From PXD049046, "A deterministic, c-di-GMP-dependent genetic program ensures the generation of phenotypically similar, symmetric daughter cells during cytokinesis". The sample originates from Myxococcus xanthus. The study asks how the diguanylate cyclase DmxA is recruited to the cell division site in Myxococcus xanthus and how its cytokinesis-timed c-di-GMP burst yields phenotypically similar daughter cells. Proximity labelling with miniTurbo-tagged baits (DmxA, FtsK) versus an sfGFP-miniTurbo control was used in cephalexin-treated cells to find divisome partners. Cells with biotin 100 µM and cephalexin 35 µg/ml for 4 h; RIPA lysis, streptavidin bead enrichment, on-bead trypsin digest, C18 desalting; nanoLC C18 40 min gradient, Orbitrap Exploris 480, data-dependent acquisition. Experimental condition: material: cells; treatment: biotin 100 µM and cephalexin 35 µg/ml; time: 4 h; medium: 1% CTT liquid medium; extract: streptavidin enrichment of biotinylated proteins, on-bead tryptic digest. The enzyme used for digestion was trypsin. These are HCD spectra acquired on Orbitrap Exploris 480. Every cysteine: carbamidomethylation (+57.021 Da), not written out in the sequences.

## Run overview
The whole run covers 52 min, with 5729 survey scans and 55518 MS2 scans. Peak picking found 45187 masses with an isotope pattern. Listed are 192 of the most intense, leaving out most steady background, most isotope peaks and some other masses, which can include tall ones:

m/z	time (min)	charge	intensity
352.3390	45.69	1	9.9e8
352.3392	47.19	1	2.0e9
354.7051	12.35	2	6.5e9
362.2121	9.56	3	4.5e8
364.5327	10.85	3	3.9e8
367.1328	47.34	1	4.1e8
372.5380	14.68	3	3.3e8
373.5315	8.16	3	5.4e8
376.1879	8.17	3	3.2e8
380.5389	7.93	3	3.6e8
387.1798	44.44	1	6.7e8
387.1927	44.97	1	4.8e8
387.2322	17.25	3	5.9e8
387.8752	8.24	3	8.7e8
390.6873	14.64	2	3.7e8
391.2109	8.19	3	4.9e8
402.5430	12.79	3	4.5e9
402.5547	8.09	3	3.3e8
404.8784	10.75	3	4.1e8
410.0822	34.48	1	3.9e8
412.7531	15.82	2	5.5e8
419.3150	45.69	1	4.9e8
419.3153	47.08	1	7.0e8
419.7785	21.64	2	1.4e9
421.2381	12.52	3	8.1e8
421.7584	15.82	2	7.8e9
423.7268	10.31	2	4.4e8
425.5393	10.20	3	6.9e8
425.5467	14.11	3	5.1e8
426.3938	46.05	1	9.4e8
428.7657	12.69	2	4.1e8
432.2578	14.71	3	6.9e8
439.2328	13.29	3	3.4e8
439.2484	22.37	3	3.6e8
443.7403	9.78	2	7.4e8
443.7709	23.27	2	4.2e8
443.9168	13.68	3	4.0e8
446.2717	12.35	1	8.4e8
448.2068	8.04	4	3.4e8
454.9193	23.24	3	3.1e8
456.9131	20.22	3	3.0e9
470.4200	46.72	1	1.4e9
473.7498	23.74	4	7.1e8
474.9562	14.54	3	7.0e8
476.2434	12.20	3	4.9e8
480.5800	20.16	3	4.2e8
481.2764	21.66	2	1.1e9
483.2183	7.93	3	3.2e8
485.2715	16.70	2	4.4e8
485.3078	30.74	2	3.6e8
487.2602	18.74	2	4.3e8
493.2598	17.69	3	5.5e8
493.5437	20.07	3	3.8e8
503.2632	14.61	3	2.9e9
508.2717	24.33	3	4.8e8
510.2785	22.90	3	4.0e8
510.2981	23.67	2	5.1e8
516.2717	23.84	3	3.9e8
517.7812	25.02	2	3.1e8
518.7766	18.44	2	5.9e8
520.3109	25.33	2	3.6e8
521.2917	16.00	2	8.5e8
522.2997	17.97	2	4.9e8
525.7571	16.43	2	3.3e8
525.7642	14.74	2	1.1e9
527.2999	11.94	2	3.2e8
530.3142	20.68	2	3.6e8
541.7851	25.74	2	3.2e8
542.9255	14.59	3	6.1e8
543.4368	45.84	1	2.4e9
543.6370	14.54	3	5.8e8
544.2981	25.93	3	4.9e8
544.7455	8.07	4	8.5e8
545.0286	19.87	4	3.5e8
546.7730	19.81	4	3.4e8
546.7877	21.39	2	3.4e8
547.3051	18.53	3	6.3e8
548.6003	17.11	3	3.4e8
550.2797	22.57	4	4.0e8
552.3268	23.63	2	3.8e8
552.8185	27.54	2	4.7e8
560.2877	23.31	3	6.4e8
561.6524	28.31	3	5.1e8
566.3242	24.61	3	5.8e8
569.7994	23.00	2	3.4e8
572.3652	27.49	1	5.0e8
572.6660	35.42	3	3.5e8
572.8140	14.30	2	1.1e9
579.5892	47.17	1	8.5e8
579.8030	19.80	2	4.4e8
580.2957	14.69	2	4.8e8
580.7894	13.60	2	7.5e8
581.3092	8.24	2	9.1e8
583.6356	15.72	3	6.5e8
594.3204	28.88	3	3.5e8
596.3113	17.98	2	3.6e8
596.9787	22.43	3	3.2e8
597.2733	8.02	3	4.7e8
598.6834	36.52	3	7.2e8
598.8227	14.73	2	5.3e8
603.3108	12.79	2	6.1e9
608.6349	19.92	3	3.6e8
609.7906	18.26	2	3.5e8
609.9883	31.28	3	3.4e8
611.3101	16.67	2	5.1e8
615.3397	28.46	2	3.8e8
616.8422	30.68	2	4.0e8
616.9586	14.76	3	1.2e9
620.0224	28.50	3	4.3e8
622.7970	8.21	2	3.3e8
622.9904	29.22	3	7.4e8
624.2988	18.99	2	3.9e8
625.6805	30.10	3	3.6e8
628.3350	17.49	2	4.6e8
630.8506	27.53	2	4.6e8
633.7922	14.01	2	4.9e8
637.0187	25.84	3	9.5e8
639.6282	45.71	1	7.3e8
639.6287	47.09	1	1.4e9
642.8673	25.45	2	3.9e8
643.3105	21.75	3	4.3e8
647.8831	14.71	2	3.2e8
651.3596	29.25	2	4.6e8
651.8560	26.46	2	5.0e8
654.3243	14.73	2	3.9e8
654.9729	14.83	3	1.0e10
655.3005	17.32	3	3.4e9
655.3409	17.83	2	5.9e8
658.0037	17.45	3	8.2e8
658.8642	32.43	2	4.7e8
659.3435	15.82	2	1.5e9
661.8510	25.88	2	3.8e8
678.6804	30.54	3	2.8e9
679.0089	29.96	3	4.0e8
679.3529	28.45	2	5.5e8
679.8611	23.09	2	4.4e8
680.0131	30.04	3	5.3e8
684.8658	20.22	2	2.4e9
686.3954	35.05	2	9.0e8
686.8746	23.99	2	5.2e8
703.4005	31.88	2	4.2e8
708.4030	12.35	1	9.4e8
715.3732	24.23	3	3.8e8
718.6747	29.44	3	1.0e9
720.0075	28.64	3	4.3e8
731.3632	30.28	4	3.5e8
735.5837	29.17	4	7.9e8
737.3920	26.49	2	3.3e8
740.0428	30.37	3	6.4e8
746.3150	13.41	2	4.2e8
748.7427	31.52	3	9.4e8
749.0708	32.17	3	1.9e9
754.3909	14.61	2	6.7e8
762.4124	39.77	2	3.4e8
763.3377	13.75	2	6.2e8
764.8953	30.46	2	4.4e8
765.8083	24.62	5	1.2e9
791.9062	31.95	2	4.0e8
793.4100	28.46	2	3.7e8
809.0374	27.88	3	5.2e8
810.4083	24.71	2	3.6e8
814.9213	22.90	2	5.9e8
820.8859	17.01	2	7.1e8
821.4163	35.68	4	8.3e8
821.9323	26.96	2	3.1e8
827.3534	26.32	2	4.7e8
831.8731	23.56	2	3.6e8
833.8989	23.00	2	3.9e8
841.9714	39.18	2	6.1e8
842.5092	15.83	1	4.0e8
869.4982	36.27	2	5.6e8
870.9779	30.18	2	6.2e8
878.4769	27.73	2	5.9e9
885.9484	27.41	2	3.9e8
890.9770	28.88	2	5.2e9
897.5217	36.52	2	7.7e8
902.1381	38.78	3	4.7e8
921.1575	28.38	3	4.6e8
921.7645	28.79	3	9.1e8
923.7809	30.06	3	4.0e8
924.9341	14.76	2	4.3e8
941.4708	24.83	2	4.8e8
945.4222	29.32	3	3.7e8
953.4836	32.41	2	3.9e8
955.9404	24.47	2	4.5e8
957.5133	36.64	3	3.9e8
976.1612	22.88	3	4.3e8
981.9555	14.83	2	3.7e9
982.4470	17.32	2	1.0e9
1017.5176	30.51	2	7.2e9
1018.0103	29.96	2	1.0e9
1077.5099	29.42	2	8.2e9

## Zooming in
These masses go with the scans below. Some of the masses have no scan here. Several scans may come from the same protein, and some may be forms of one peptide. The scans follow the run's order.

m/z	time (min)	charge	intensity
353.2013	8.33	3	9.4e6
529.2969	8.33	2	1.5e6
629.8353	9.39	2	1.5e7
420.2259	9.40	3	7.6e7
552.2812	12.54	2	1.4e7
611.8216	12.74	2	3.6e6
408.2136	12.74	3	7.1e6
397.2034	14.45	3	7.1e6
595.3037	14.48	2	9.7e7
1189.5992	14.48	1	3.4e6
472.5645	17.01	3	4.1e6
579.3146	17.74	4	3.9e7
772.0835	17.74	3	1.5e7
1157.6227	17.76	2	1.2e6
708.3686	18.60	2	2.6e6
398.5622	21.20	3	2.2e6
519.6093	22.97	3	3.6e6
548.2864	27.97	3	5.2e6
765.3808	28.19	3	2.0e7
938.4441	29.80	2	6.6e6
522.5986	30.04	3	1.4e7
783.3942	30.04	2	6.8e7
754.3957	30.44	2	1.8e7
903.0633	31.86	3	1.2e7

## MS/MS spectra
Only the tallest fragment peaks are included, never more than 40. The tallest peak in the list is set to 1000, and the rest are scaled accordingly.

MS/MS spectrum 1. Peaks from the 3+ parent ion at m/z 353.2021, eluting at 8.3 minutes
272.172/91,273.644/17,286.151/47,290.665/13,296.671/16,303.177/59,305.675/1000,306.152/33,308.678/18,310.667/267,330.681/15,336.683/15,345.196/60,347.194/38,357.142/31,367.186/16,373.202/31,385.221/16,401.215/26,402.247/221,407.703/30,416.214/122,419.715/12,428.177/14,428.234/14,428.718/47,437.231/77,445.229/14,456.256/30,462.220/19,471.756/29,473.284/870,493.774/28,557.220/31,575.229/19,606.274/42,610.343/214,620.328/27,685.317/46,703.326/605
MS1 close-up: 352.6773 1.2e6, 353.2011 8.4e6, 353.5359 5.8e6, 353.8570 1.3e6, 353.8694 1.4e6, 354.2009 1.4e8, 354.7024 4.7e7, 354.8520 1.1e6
Suggested sequence: IIKPGSDAEK, very strong
Peaks accounted for:
- y3, 347.194
- internal PGSD, 357.142
- y8-NH3++, 407.703
- y8++, 416.214
- internal PGSDA, 428.177
- y4, 462.220
- internal PGSDAE, 557.220
- y6, 606.274
- y7-H2O, 685.317
- y7, 703.326

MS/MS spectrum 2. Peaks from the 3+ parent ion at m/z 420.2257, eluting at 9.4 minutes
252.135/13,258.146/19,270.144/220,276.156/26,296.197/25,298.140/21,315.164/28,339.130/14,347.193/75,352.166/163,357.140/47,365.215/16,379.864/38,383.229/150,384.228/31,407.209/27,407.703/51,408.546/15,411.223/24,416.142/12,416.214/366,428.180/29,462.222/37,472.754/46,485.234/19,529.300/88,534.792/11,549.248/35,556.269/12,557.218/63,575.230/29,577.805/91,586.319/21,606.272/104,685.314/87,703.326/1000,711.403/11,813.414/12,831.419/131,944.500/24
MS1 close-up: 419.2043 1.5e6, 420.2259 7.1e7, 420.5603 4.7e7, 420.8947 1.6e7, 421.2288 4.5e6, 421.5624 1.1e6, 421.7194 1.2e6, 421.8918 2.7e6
Compared with scan 1, this peptide measures about 201.07 Da heavier. Shared peaks include that scan's y3, y4, y6, y7 and y8++.
Suggested sequence: SNIIKPGSDAEK, very strong
Peaks accounted for:
- y2-H2O, 258.146
- y2, 276.156
- b3-NH3, 298.140
- b3, 315.164
- y3, 347.193
- y7++, 352.166
- internal PGSD, 357.140
- y8-H2O++, 407.209
- y8-NH3++, 407.703
- b4-NH3, 411.223
- y8++, 416.214
- internal PGSDA, 428.180
- y4, 462.222
- y9++, 472.754
- y10++, 529.300
- y5, 549.248
- internal PGSDAE, 557.218
- y11-NH3++, 577.805
- y11++, 586.319
- y6, 606.272
- y7-H2O, 685.314
- y7, 703.326
- y8-H2O, 813.414
- y8, 831.419
- y9, 944.500

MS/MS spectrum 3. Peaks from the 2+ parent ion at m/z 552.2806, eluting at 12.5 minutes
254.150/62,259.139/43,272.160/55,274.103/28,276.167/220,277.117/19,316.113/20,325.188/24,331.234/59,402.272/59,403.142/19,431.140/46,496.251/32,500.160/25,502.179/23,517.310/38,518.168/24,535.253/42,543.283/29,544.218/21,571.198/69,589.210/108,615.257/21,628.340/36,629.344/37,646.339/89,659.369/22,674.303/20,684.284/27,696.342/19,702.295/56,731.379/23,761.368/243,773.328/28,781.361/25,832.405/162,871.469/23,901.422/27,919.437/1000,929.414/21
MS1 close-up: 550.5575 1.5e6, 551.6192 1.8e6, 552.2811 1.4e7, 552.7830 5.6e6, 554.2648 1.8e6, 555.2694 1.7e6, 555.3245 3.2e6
Suggested sequence: AISADEDAIAK, very strong
Peaks accounted for:
- b3-H2O, 254.150
- b3, 272.160
- internal SAD, 274.103
- internal ADE, 316.113
- b4-H2O, 325.188
- y3, 331.234
- y4, 402.272
- internal ADED, 431.140
- p-H2O++, 543.283
- y6, 646.339
- a7, 674.303
- b7-H2O, 684.284
- b7, 702.295
- y7, 761.368
- b8, 773.328
- y8, 832.405
- y9-H2O, 901.422
- y9, 919.437

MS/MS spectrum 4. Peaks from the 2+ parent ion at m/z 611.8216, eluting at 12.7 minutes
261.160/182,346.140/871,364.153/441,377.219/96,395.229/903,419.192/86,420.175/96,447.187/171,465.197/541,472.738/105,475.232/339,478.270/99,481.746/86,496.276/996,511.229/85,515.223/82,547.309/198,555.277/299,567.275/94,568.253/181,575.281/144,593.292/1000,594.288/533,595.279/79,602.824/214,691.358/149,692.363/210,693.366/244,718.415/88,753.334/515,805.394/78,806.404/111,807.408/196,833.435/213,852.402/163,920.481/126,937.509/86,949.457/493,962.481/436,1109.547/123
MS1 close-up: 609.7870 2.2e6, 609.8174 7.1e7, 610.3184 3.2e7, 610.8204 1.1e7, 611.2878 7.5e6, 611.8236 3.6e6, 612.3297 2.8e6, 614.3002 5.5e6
Suggested sequence: LFEDQKDSIK, strong
Peaks accounted for:
- b2, 261.160
- y8-H2O++, 472.738
- y8++, 481.746
- y9++, 555.277
- y6, 718.415
- y7, 833.435
- y8, 962.481
- y9, 1109.547
Further peaks fit a co-eluting peptide: ASNPVGQGFCGK [z=2] - y4 511.229, y5 568.253, y7 753.334, y8 852.402, y9 949.457

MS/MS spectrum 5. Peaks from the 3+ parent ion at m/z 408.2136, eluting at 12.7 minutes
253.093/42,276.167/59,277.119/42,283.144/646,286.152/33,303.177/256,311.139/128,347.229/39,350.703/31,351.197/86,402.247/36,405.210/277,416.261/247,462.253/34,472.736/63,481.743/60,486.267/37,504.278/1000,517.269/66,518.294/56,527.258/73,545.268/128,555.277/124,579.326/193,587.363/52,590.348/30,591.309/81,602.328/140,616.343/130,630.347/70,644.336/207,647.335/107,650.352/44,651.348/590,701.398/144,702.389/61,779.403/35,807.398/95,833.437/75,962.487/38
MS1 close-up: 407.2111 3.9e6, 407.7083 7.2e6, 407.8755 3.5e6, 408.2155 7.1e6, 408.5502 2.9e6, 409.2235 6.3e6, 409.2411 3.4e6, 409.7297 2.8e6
The same neutral mass as scan 4, in a different charge state and at about the same time. The peaks in common include scan 4's y7, y8, y8++ and y9++.
Suggested sequence: LFEDQKDSIK, strong
Peaks accounted for:
- y3, 347.229
- y6-H2O++, 350.703
- y6-NH3++, 351.197
- y4, 462.253
- y8-H2O++, 472.736
- y8++, 481.743
- y9++, 555.277
- y5, 590.348
- y7, 833.437
- y8, 962.487

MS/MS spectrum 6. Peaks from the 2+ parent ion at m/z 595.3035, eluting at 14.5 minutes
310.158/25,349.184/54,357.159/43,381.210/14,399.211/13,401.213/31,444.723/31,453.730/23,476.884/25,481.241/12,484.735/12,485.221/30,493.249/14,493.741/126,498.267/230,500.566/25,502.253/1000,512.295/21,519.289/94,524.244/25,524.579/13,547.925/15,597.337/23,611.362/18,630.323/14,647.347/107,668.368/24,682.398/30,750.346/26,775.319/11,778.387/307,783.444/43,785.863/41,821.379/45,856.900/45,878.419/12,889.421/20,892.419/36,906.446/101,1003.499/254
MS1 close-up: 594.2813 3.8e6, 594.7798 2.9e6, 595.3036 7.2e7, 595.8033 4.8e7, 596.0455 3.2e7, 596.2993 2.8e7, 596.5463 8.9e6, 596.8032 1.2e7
Suggested sequence: SVPQMQGISSR, very strong
Peaks accounted for:
- y3, 349.184
- internal PQM, 357.159
- y8-H2O++, 444.723
- y8++, 453.730
- internal PQMQ, 485.221
- y9-H2O++, 493.249
- y9-NH3++, 493.741
- y9++, 502.253
- y5, 519.289
- y6-NH3, 630.323
- y6, 647.347
- y7, 778.387
- y8-NH3, 889.421
- y8, 906.446
- y9, 1003.499

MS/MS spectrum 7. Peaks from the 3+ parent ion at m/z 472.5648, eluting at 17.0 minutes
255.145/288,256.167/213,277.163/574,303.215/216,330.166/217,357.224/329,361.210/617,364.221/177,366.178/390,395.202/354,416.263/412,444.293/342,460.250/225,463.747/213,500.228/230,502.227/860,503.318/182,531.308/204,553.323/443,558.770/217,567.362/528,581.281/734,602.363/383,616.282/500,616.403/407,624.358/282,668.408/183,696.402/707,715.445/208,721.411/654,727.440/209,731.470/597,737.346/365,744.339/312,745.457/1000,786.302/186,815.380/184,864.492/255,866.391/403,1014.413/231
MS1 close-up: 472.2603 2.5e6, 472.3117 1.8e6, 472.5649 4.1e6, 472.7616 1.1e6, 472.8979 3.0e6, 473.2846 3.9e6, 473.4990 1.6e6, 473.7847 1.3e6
Suggested sequence: AIDIHEGEAFDAK, strong
Peaks accounted for:
- y9++, 502.227
- y10++, 558.770
- y11++, 616.282
- y7, 737.346
- y8, 866.391
Further peaks fit a co-eluting peptide: SRLPLEPAHIQR [z=3] - b3 357.224, y3 416.263, y4 553.323, b5 567.362, y5 624.358, b6 696.402, y6 721.411, b8 864.492

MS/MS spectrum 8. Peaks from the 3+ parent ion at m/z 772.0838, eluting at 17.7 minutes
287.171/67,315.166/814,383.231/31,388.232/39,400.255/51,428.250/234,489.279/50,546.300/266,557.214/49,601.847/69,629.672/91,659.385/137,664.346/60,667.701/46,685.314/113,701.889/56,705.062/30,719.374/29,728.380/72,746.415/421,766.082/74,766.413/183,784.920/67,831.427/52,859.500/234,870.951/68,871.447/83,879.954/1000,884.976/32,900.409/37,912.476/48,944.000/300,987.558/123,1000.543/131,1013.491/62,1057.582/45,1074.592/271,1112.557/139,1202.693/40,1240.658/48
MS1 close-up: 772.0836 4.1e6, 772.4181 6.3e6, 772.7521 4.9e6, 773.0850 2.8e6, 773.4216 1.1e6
Compared with scan 2, the neutral mass is about 1055.57 Da heavier. Shared peaks include scan 2's b3. Moved by the same mass, divided by the ion's charge: that scan's y7++ to 879.954 (y18++ here), y8++ to 944.000 (y19++ here), y9++ to 1000.543 (y20++ here).
Suggested sequence: SNIIKPGSDAEKSQLSLGTAAAR, very strong
Peaks accounted for:
- a3, 287.171
- b3, 315.166
- y4, 388.232
- a4, 400.255
- b4, 428.250
- y5, 489.279
- y6, 546.300
- y12++, 601.847
- y7, 659.385
- b13++, 664.346
- y14++, 701.889
- y21+++, 705.062
- b14-H2O++, 719.374
- b14++, 728.380
- y8, 746.415
- p-H2O+++, 766.082
- p-NH3+++, 766.413
- b15++, 784.920
- y17++, 831.427
- y9, 859.500
- y18-H2O++, 870.951
- y18-NH3++, 871.447
- y18++, 879.954
- b17++, 884.976
- b9, 912.476
- y19++, 944.000
- y10, 987.558
- y20++, 1000.543
- y11, 1074.592
- b11, 1112.557
- y12, 1202.693
- b12, 1240.658

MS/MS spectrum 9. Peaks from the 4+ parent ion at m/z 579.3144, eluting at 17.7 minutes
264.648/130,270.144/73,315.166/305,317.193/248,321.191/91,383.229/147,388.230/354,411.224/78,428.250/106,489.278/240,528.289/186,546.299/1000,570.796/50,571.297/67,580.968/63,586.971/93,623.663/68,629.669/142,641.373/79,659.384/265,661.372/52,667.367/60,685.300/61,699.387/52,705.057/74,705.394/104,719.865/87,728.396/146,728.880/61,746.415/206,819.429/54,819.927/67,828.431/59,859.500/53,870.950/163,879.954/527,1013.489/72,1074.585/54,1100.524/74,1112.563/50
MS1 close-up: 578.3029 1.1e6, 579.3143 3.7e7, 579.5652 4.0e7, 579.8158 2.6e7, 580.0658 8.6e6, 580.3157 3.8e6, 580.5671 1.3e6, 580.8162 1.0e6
Same neutral mass as scan 8, in a different charge state and at about the same time. Recurring here: scan 8's y5, y6, y7, y8, y9, y11, y18++ and y21+++.
Suggested sequence: SNIIKPGSDAEKSQLSLGTAAAR, very strong
Peaks accounted for:
- y6-H2O++, 264.648
- b3, 315.166
- y3, 317.193
- y7-H2O++, 321.191
- y4, 388.230
- b4-NH3, 411.224
- b4, 428.250
- y5, 489.278
- y6-H2O, 528.289
- y6, 546.299
- y18+++, 586.971
- y19+++, 629.669
- y7-H2O, 641.373
- y7, 659.384
- y20+++, 667.367
- y21+++, 705.057
- y21+++ M+1, 705.394
- b14-NH3++, 719.865
- y8, 746.415
- b16-H2O++, 819.429
- b16-NH3++, 819.927
- b16++, 828.431
- y9, 859.500
- y18-H2O++, 870.950
- y18++, 879.954
- y11, 1074.585
- b11, 1112.563

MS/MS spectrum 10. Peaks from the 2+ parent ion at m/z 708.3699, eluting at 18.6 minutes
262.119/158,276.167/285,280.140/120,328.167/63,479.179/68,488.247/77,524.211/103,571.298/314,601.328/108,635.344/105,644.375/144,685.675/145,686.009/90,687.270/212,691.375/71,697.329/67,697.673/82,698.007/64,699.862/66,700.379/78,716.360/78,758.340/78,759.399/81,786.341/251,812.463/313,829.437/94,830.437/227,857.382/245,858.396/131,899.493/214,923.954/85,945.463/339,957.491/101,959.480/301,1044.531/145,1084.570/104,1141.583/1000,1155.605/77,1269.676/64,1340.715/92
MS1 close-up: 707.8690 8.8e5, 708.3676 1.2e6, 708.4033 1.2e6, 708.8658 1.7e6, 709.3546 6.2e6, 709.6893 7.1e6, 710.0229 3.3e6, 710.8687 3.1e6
Suggested sequence: SIEEKIDIPDTR, strong
Peaks accounted for:
- y2, 276.167
- y4, 488.247
- y5, 601.328
- p-NH3++, 699.862
- b6, 700.379
- y6, 716.360
- y7, 829.437
Further peaks fit a co-eluting peptide: AHADEYVAKPVDADQLVER [z=3] - b3 280.140, b5 524.211, y5 644.375, b6 687.270, y6 759.399, b7 786.341, y7 830.437, b8 857.382, y8 945.463, y9 1044.531, y10 1141.583, y11 1269.676, y12 1340.715

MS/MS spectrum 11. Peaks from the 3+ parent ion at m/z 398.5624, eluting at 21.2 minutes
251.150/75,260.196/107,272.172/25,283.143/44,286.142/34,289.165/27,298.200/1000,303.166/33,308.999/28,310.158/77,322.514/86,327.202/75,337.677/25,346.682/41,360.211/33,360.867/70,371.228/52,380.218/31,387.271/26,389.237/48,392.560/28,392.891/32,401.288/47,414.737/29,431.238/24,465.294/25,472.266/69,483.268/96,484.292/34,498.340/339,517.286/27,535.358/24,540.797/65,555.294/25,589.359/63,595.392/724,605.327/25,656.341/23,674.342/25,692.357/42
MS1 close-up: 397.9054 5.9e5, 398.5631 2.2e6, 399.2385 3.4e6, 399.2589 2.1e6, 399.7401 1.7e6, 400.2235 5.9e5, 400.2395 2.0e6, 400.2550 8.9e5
Suggested sequence: LHK[+226.0776]SLELK, strong
Peaks accounted for:
- b2, 251.150
- y2, 260.196
- b3++, 303.166
- b4-H2O++, 337.677
- b4++, 346.682
- y7+++, 360.867
- y3-H2O, 371.228
- y3, 389.237
- p-H2O+++, 392.560
- p-NH3+++, 392.891
- y6++, 472.266
- y7++, 540.797
- y5, 589.359
- b3, 605.327
- b4-H2O, 674.342
- b4, 692.357

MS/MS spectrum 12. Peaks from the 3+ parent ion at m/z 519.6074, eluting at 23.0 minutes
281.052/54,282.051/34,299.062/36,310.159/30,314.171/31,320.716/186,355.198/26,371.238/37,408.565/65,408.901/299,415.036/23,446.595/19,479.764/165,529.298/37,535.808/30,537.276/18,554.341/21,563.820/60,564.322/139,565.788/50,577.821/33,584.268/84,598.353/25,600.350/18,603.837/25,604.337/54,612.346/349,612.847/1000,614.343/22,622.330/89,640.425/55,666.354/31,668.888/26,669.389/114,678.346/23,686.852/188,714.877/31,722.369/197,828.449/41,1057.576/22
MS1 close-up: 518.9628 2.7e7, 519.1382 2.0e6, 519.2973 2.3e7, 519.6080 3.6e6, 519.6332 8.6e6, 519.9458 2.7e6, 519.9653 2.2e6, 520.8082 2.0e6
Suggested sequence: IAELGDWRGEALAR, strong
Peaks accounted for:
- b3, 314.171
- y8++, 479.764
- y9++, 537.276
- y10++, 565.788
- y11++, 622.330
- y12++, 686.852
- y13++, 722.369

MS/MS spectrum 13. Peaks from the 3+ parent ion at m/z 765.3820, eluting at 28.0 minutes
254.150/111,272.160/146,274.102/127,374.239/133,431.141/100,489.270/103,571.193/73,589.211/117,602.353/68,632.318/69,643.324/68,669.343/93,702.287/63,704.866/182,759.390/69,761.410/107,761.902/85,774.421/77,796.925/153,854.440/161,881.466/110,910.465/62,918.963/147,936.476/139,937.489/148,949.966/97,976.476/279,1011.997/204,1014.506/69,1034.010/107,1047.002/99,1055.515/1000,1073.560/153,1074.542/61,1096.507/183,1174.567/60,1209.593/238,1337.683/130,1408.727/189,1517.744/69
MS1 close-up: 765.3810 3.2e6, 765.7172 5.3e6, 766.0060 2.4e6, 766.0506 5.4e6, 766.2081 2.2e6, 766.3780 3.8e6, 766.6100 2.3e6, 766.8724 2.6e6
Suggested sequence: AISADEDAIAKLCGNYIDNIK, very strong
Peaks accounted for:
- b3-H2O, 254.150
- b3, 272.160
- internal SAD, 274.102
- y3, 374.239
- internal ADED, 431.141
- y4, 489.270
- y5, 602.353
- y11++, 669.343
- b7, 702.287
- y12++, 704.866
- y13++, 761.410
- y14++, 796.925
- y15++, 854.440
- y16++, 918.963
- y8, 936.476
- y17++, 976.476
- y18++, 1011.997
- y19-NH3++, 1047.002
- y19++, 1055.515
- y9, 1096.507
- y10, 1209.593
- y11, 1337.683
- y12, 1408.727

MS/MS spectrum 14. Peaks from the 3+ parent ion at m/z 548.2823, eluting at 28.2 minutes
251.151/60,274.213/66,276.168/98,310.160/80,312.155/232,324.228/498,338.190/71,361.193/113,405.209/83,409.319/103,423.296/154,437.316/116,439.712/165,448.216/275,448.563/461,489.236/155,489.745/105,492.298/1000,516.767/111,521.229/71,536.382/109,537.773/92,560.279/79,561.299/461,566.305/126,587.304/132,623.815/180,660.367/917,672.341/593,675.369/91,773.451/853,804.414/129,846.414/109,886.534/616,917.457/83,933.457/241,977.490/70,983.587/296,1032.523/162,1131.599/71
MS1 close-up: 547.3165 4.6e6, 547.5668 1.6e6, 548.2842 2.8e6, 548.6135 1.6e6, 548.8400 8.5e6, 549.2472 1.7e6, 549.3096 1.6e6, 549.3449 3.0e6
Suggested sequence: EAVPDVVEEWKWR, strong
Peaks accounted for:
- internal VPD, 312.155
- y4++, 338.190
- y2, 361.193
- y10+++, 448.563
- y7++, 516.767
- y8++, 566.305
- y9++, 623.815
- y10++, 672.341
- y4, 675.369
- y5, 804.414
- y6, 933.457
- y7, 1032.523
- y8, 1131.599
Further peaks fit a co-eluting peptide: IPLIVLSADR [z=2] - b3 324.228, b4 437.316, y4 448.216, b5 536.382, y5 561.299, y6 660.367, y7 773.451, y8 886.534, y9 983.587

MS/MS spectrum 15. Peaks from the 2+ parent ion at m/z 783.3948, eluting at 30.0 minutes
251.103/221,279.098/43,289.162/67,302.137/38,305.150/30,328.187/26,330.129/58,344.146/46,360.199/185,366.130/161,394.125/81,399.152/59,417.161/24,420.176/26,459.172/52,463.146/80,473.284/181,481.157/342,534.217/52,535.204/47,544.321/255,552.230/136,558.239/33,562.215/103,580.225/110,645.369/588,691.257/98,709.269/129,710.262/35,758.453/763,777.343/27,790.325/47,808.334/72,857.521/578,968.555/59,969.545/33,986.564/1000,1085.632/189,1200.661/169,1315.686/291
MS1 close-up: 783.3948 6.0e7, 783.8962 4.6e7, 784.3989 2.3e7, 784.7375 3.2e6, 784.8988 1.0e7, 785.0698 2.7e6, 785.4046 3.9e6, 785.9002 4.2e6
Suggested sequence: SYDDVEVLTALANR, very strong
Peaks accounted for:
- b2, 251.103
- internal YD, 279.098
- y2, 289.162
- internal VEV, 328.187
- internal DDV, 330.129
- internal DVE, 344.146
- y3, 360.199
- b3, 366.130
- internal YDD, 394.125
- internal DDVE, 459.172
- b4-H2O, 463.146
- y4, 473.284
- b4, 481.157
- y5, 544.321
- a5, 552.230
- b5-H2O, 562.215
- b5, 580.225
- y6, 645.369
- b6-H2O, 691.257
- b6, 709.269
- y7, 758.453
- b7-H2O, 790.325
- b7, 808.334
- y8, 857.521
- y9-H2O, 968.555
- y9-NH3, 969.545
- y9, 986.564
- y10, 1085.632
- y11, 1200.661
- y12, 1315.686

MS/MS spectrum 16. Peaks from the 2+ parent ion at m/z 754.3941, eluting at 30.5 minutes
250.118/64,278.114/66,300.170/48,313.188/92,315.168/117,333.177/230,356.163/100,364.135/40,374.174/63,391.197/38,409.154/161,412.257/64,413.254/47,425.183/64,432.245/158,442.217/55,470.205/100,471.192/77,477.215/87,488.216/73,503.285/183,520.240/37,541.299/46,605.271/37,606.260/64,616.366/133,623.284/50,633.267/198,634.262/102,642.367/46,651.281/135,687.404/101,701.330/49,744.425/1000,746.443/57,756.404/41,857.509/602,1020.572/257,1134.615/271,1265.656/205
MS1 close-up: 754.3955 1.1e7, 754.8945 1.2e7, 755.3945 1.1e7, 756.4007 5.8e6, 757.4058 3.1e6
Suggested sequence: EIMNYIGALAVEGK, very strong
Peaks accounted for:
- internal NY-CO, 250.118
- internal NY, 278.114
- internal GALA, 313.188
- y3-H2O, 315.168
- y3, 333.177
- b3-H2O, 356.163
- b3, 374.174
- internal NYI, 391.197
- internal MNY, 409.154
- y4, 432.245
- b4-H2O, 470.205
- b4-NH3, 471.192
- b4, 488.216
- y5, 503.285
- y6, 616.366
- a5, 623.284
- b5-H2O, 633.267
- b5, 651.281
- y7, 687.404
- y8, 744.425
- y9, 857.509
- y10, 1020.572
- y11, 1134.615
- y12, 1265.656

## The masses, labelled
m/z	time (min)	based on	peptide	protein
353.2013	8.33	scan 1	IIKPGSDAEK	Cyclic nucleotide-binding domain protein (Q1CYZ6)
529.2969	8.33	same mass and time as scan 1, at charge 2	IIKPGSDAEK	Cyclic nucleotide-binding domain protein (Q1CYZ6)
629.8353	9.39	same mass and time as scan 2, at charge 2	SNIIKPGSDAEK	Cyclic nucleotide-binding domain protein (Q1CYZ6)
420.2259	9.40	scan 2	SNIIKPGSDAEK	Cyclic nucleotide-binding domain protein (Q1CYZ6)
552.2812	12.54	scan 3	AISADEDAIAK	prkA
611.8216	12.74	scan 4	LFEDQKDSIK	prkA
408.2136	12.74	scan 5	LFEDQKDSIK	prkA
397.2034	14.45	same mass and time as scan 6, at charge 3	SVPQMQGISSR	Cyclic nucleotide-binding domain protein (Q1CYZ6)
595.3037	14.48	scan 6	SVPQMQGISSR	Cyclic nucleotide-binding domain protein (Q1CYZ6)
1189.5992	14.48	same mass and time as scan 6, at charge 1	SVPQMQGISSR	Cyclic nucleotide-binding domain protein (Q1CYZ6)
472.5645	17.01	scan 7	AIDIHEGEAFDAK	YdhG-like domain-containing protein (Q1D1C0)
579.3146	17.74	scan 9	SNIIKPGSDAEKSQLSLGTAAAR	Cyclic nucleotide-binding domain protein (Q1CYZ6)
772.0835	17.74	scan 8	SNIIKPGSDAEKSQLSLGTAAAR	Cyclic nucleotide-binding domain protein (Q1CYZ6)
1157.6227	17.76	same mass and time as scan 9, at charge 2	SNIIKPGSDAEKSQLSLGTAAAR	Cyclic nucleotide-binding domain protein (Q1CYZ6)
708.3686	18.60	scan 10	SIEEKIDIPDTR	prkA
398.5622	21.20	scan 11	LHK[+226.0776]SLELK	prkA
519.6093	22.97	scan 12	IAELGDWRGEALAR	YdhG-like domain-containing protein (Q1D1C0)
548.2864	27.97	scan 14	EAVPDVVEEWKWR	YdhG-like domain-containing protein (Q1D1C0)
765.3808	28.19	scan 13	AISADEDAIAKLCGNYIDNIK	prkA
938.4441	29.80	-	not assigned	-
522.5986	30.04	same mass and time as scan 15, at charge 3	SYDDVEVLTALANR	Cyclic nucleotide-binding domain protein (Q1CYZ6)
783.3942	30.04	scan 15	SYDDVEVLTALANR	Cyclic nucleotide-binding domain protein (Q1CYZ6)
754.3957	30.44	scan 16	EIMNYIGALAVEGK	prkA
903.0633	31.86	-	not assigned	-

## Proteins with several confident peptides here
- Scans 1, 2, 6, 8, 9 and 15: 5 peptides of Cyclic nucleotide-binding domain protein (MXAN_6248, Q1CYZ6). These scans cover residues 2-24, 32-42 and 97-110 of its 469 residues.
- Scans 3, 4, 5, 10, 11, 13 and 16: 6 peptides of PrkA protein (prkA, Q1D060). These scans cover residues 530-550, 576-587, 594-607 and 617-634 of its 687 residues.
- Scans 7, 12 and 14: 3 peptides of YdhG-like domain-containing protein (MXAN_5406, Q1D1C0). These scans cover residues 20-33, 40-52 and 101-113 of its 137 residues.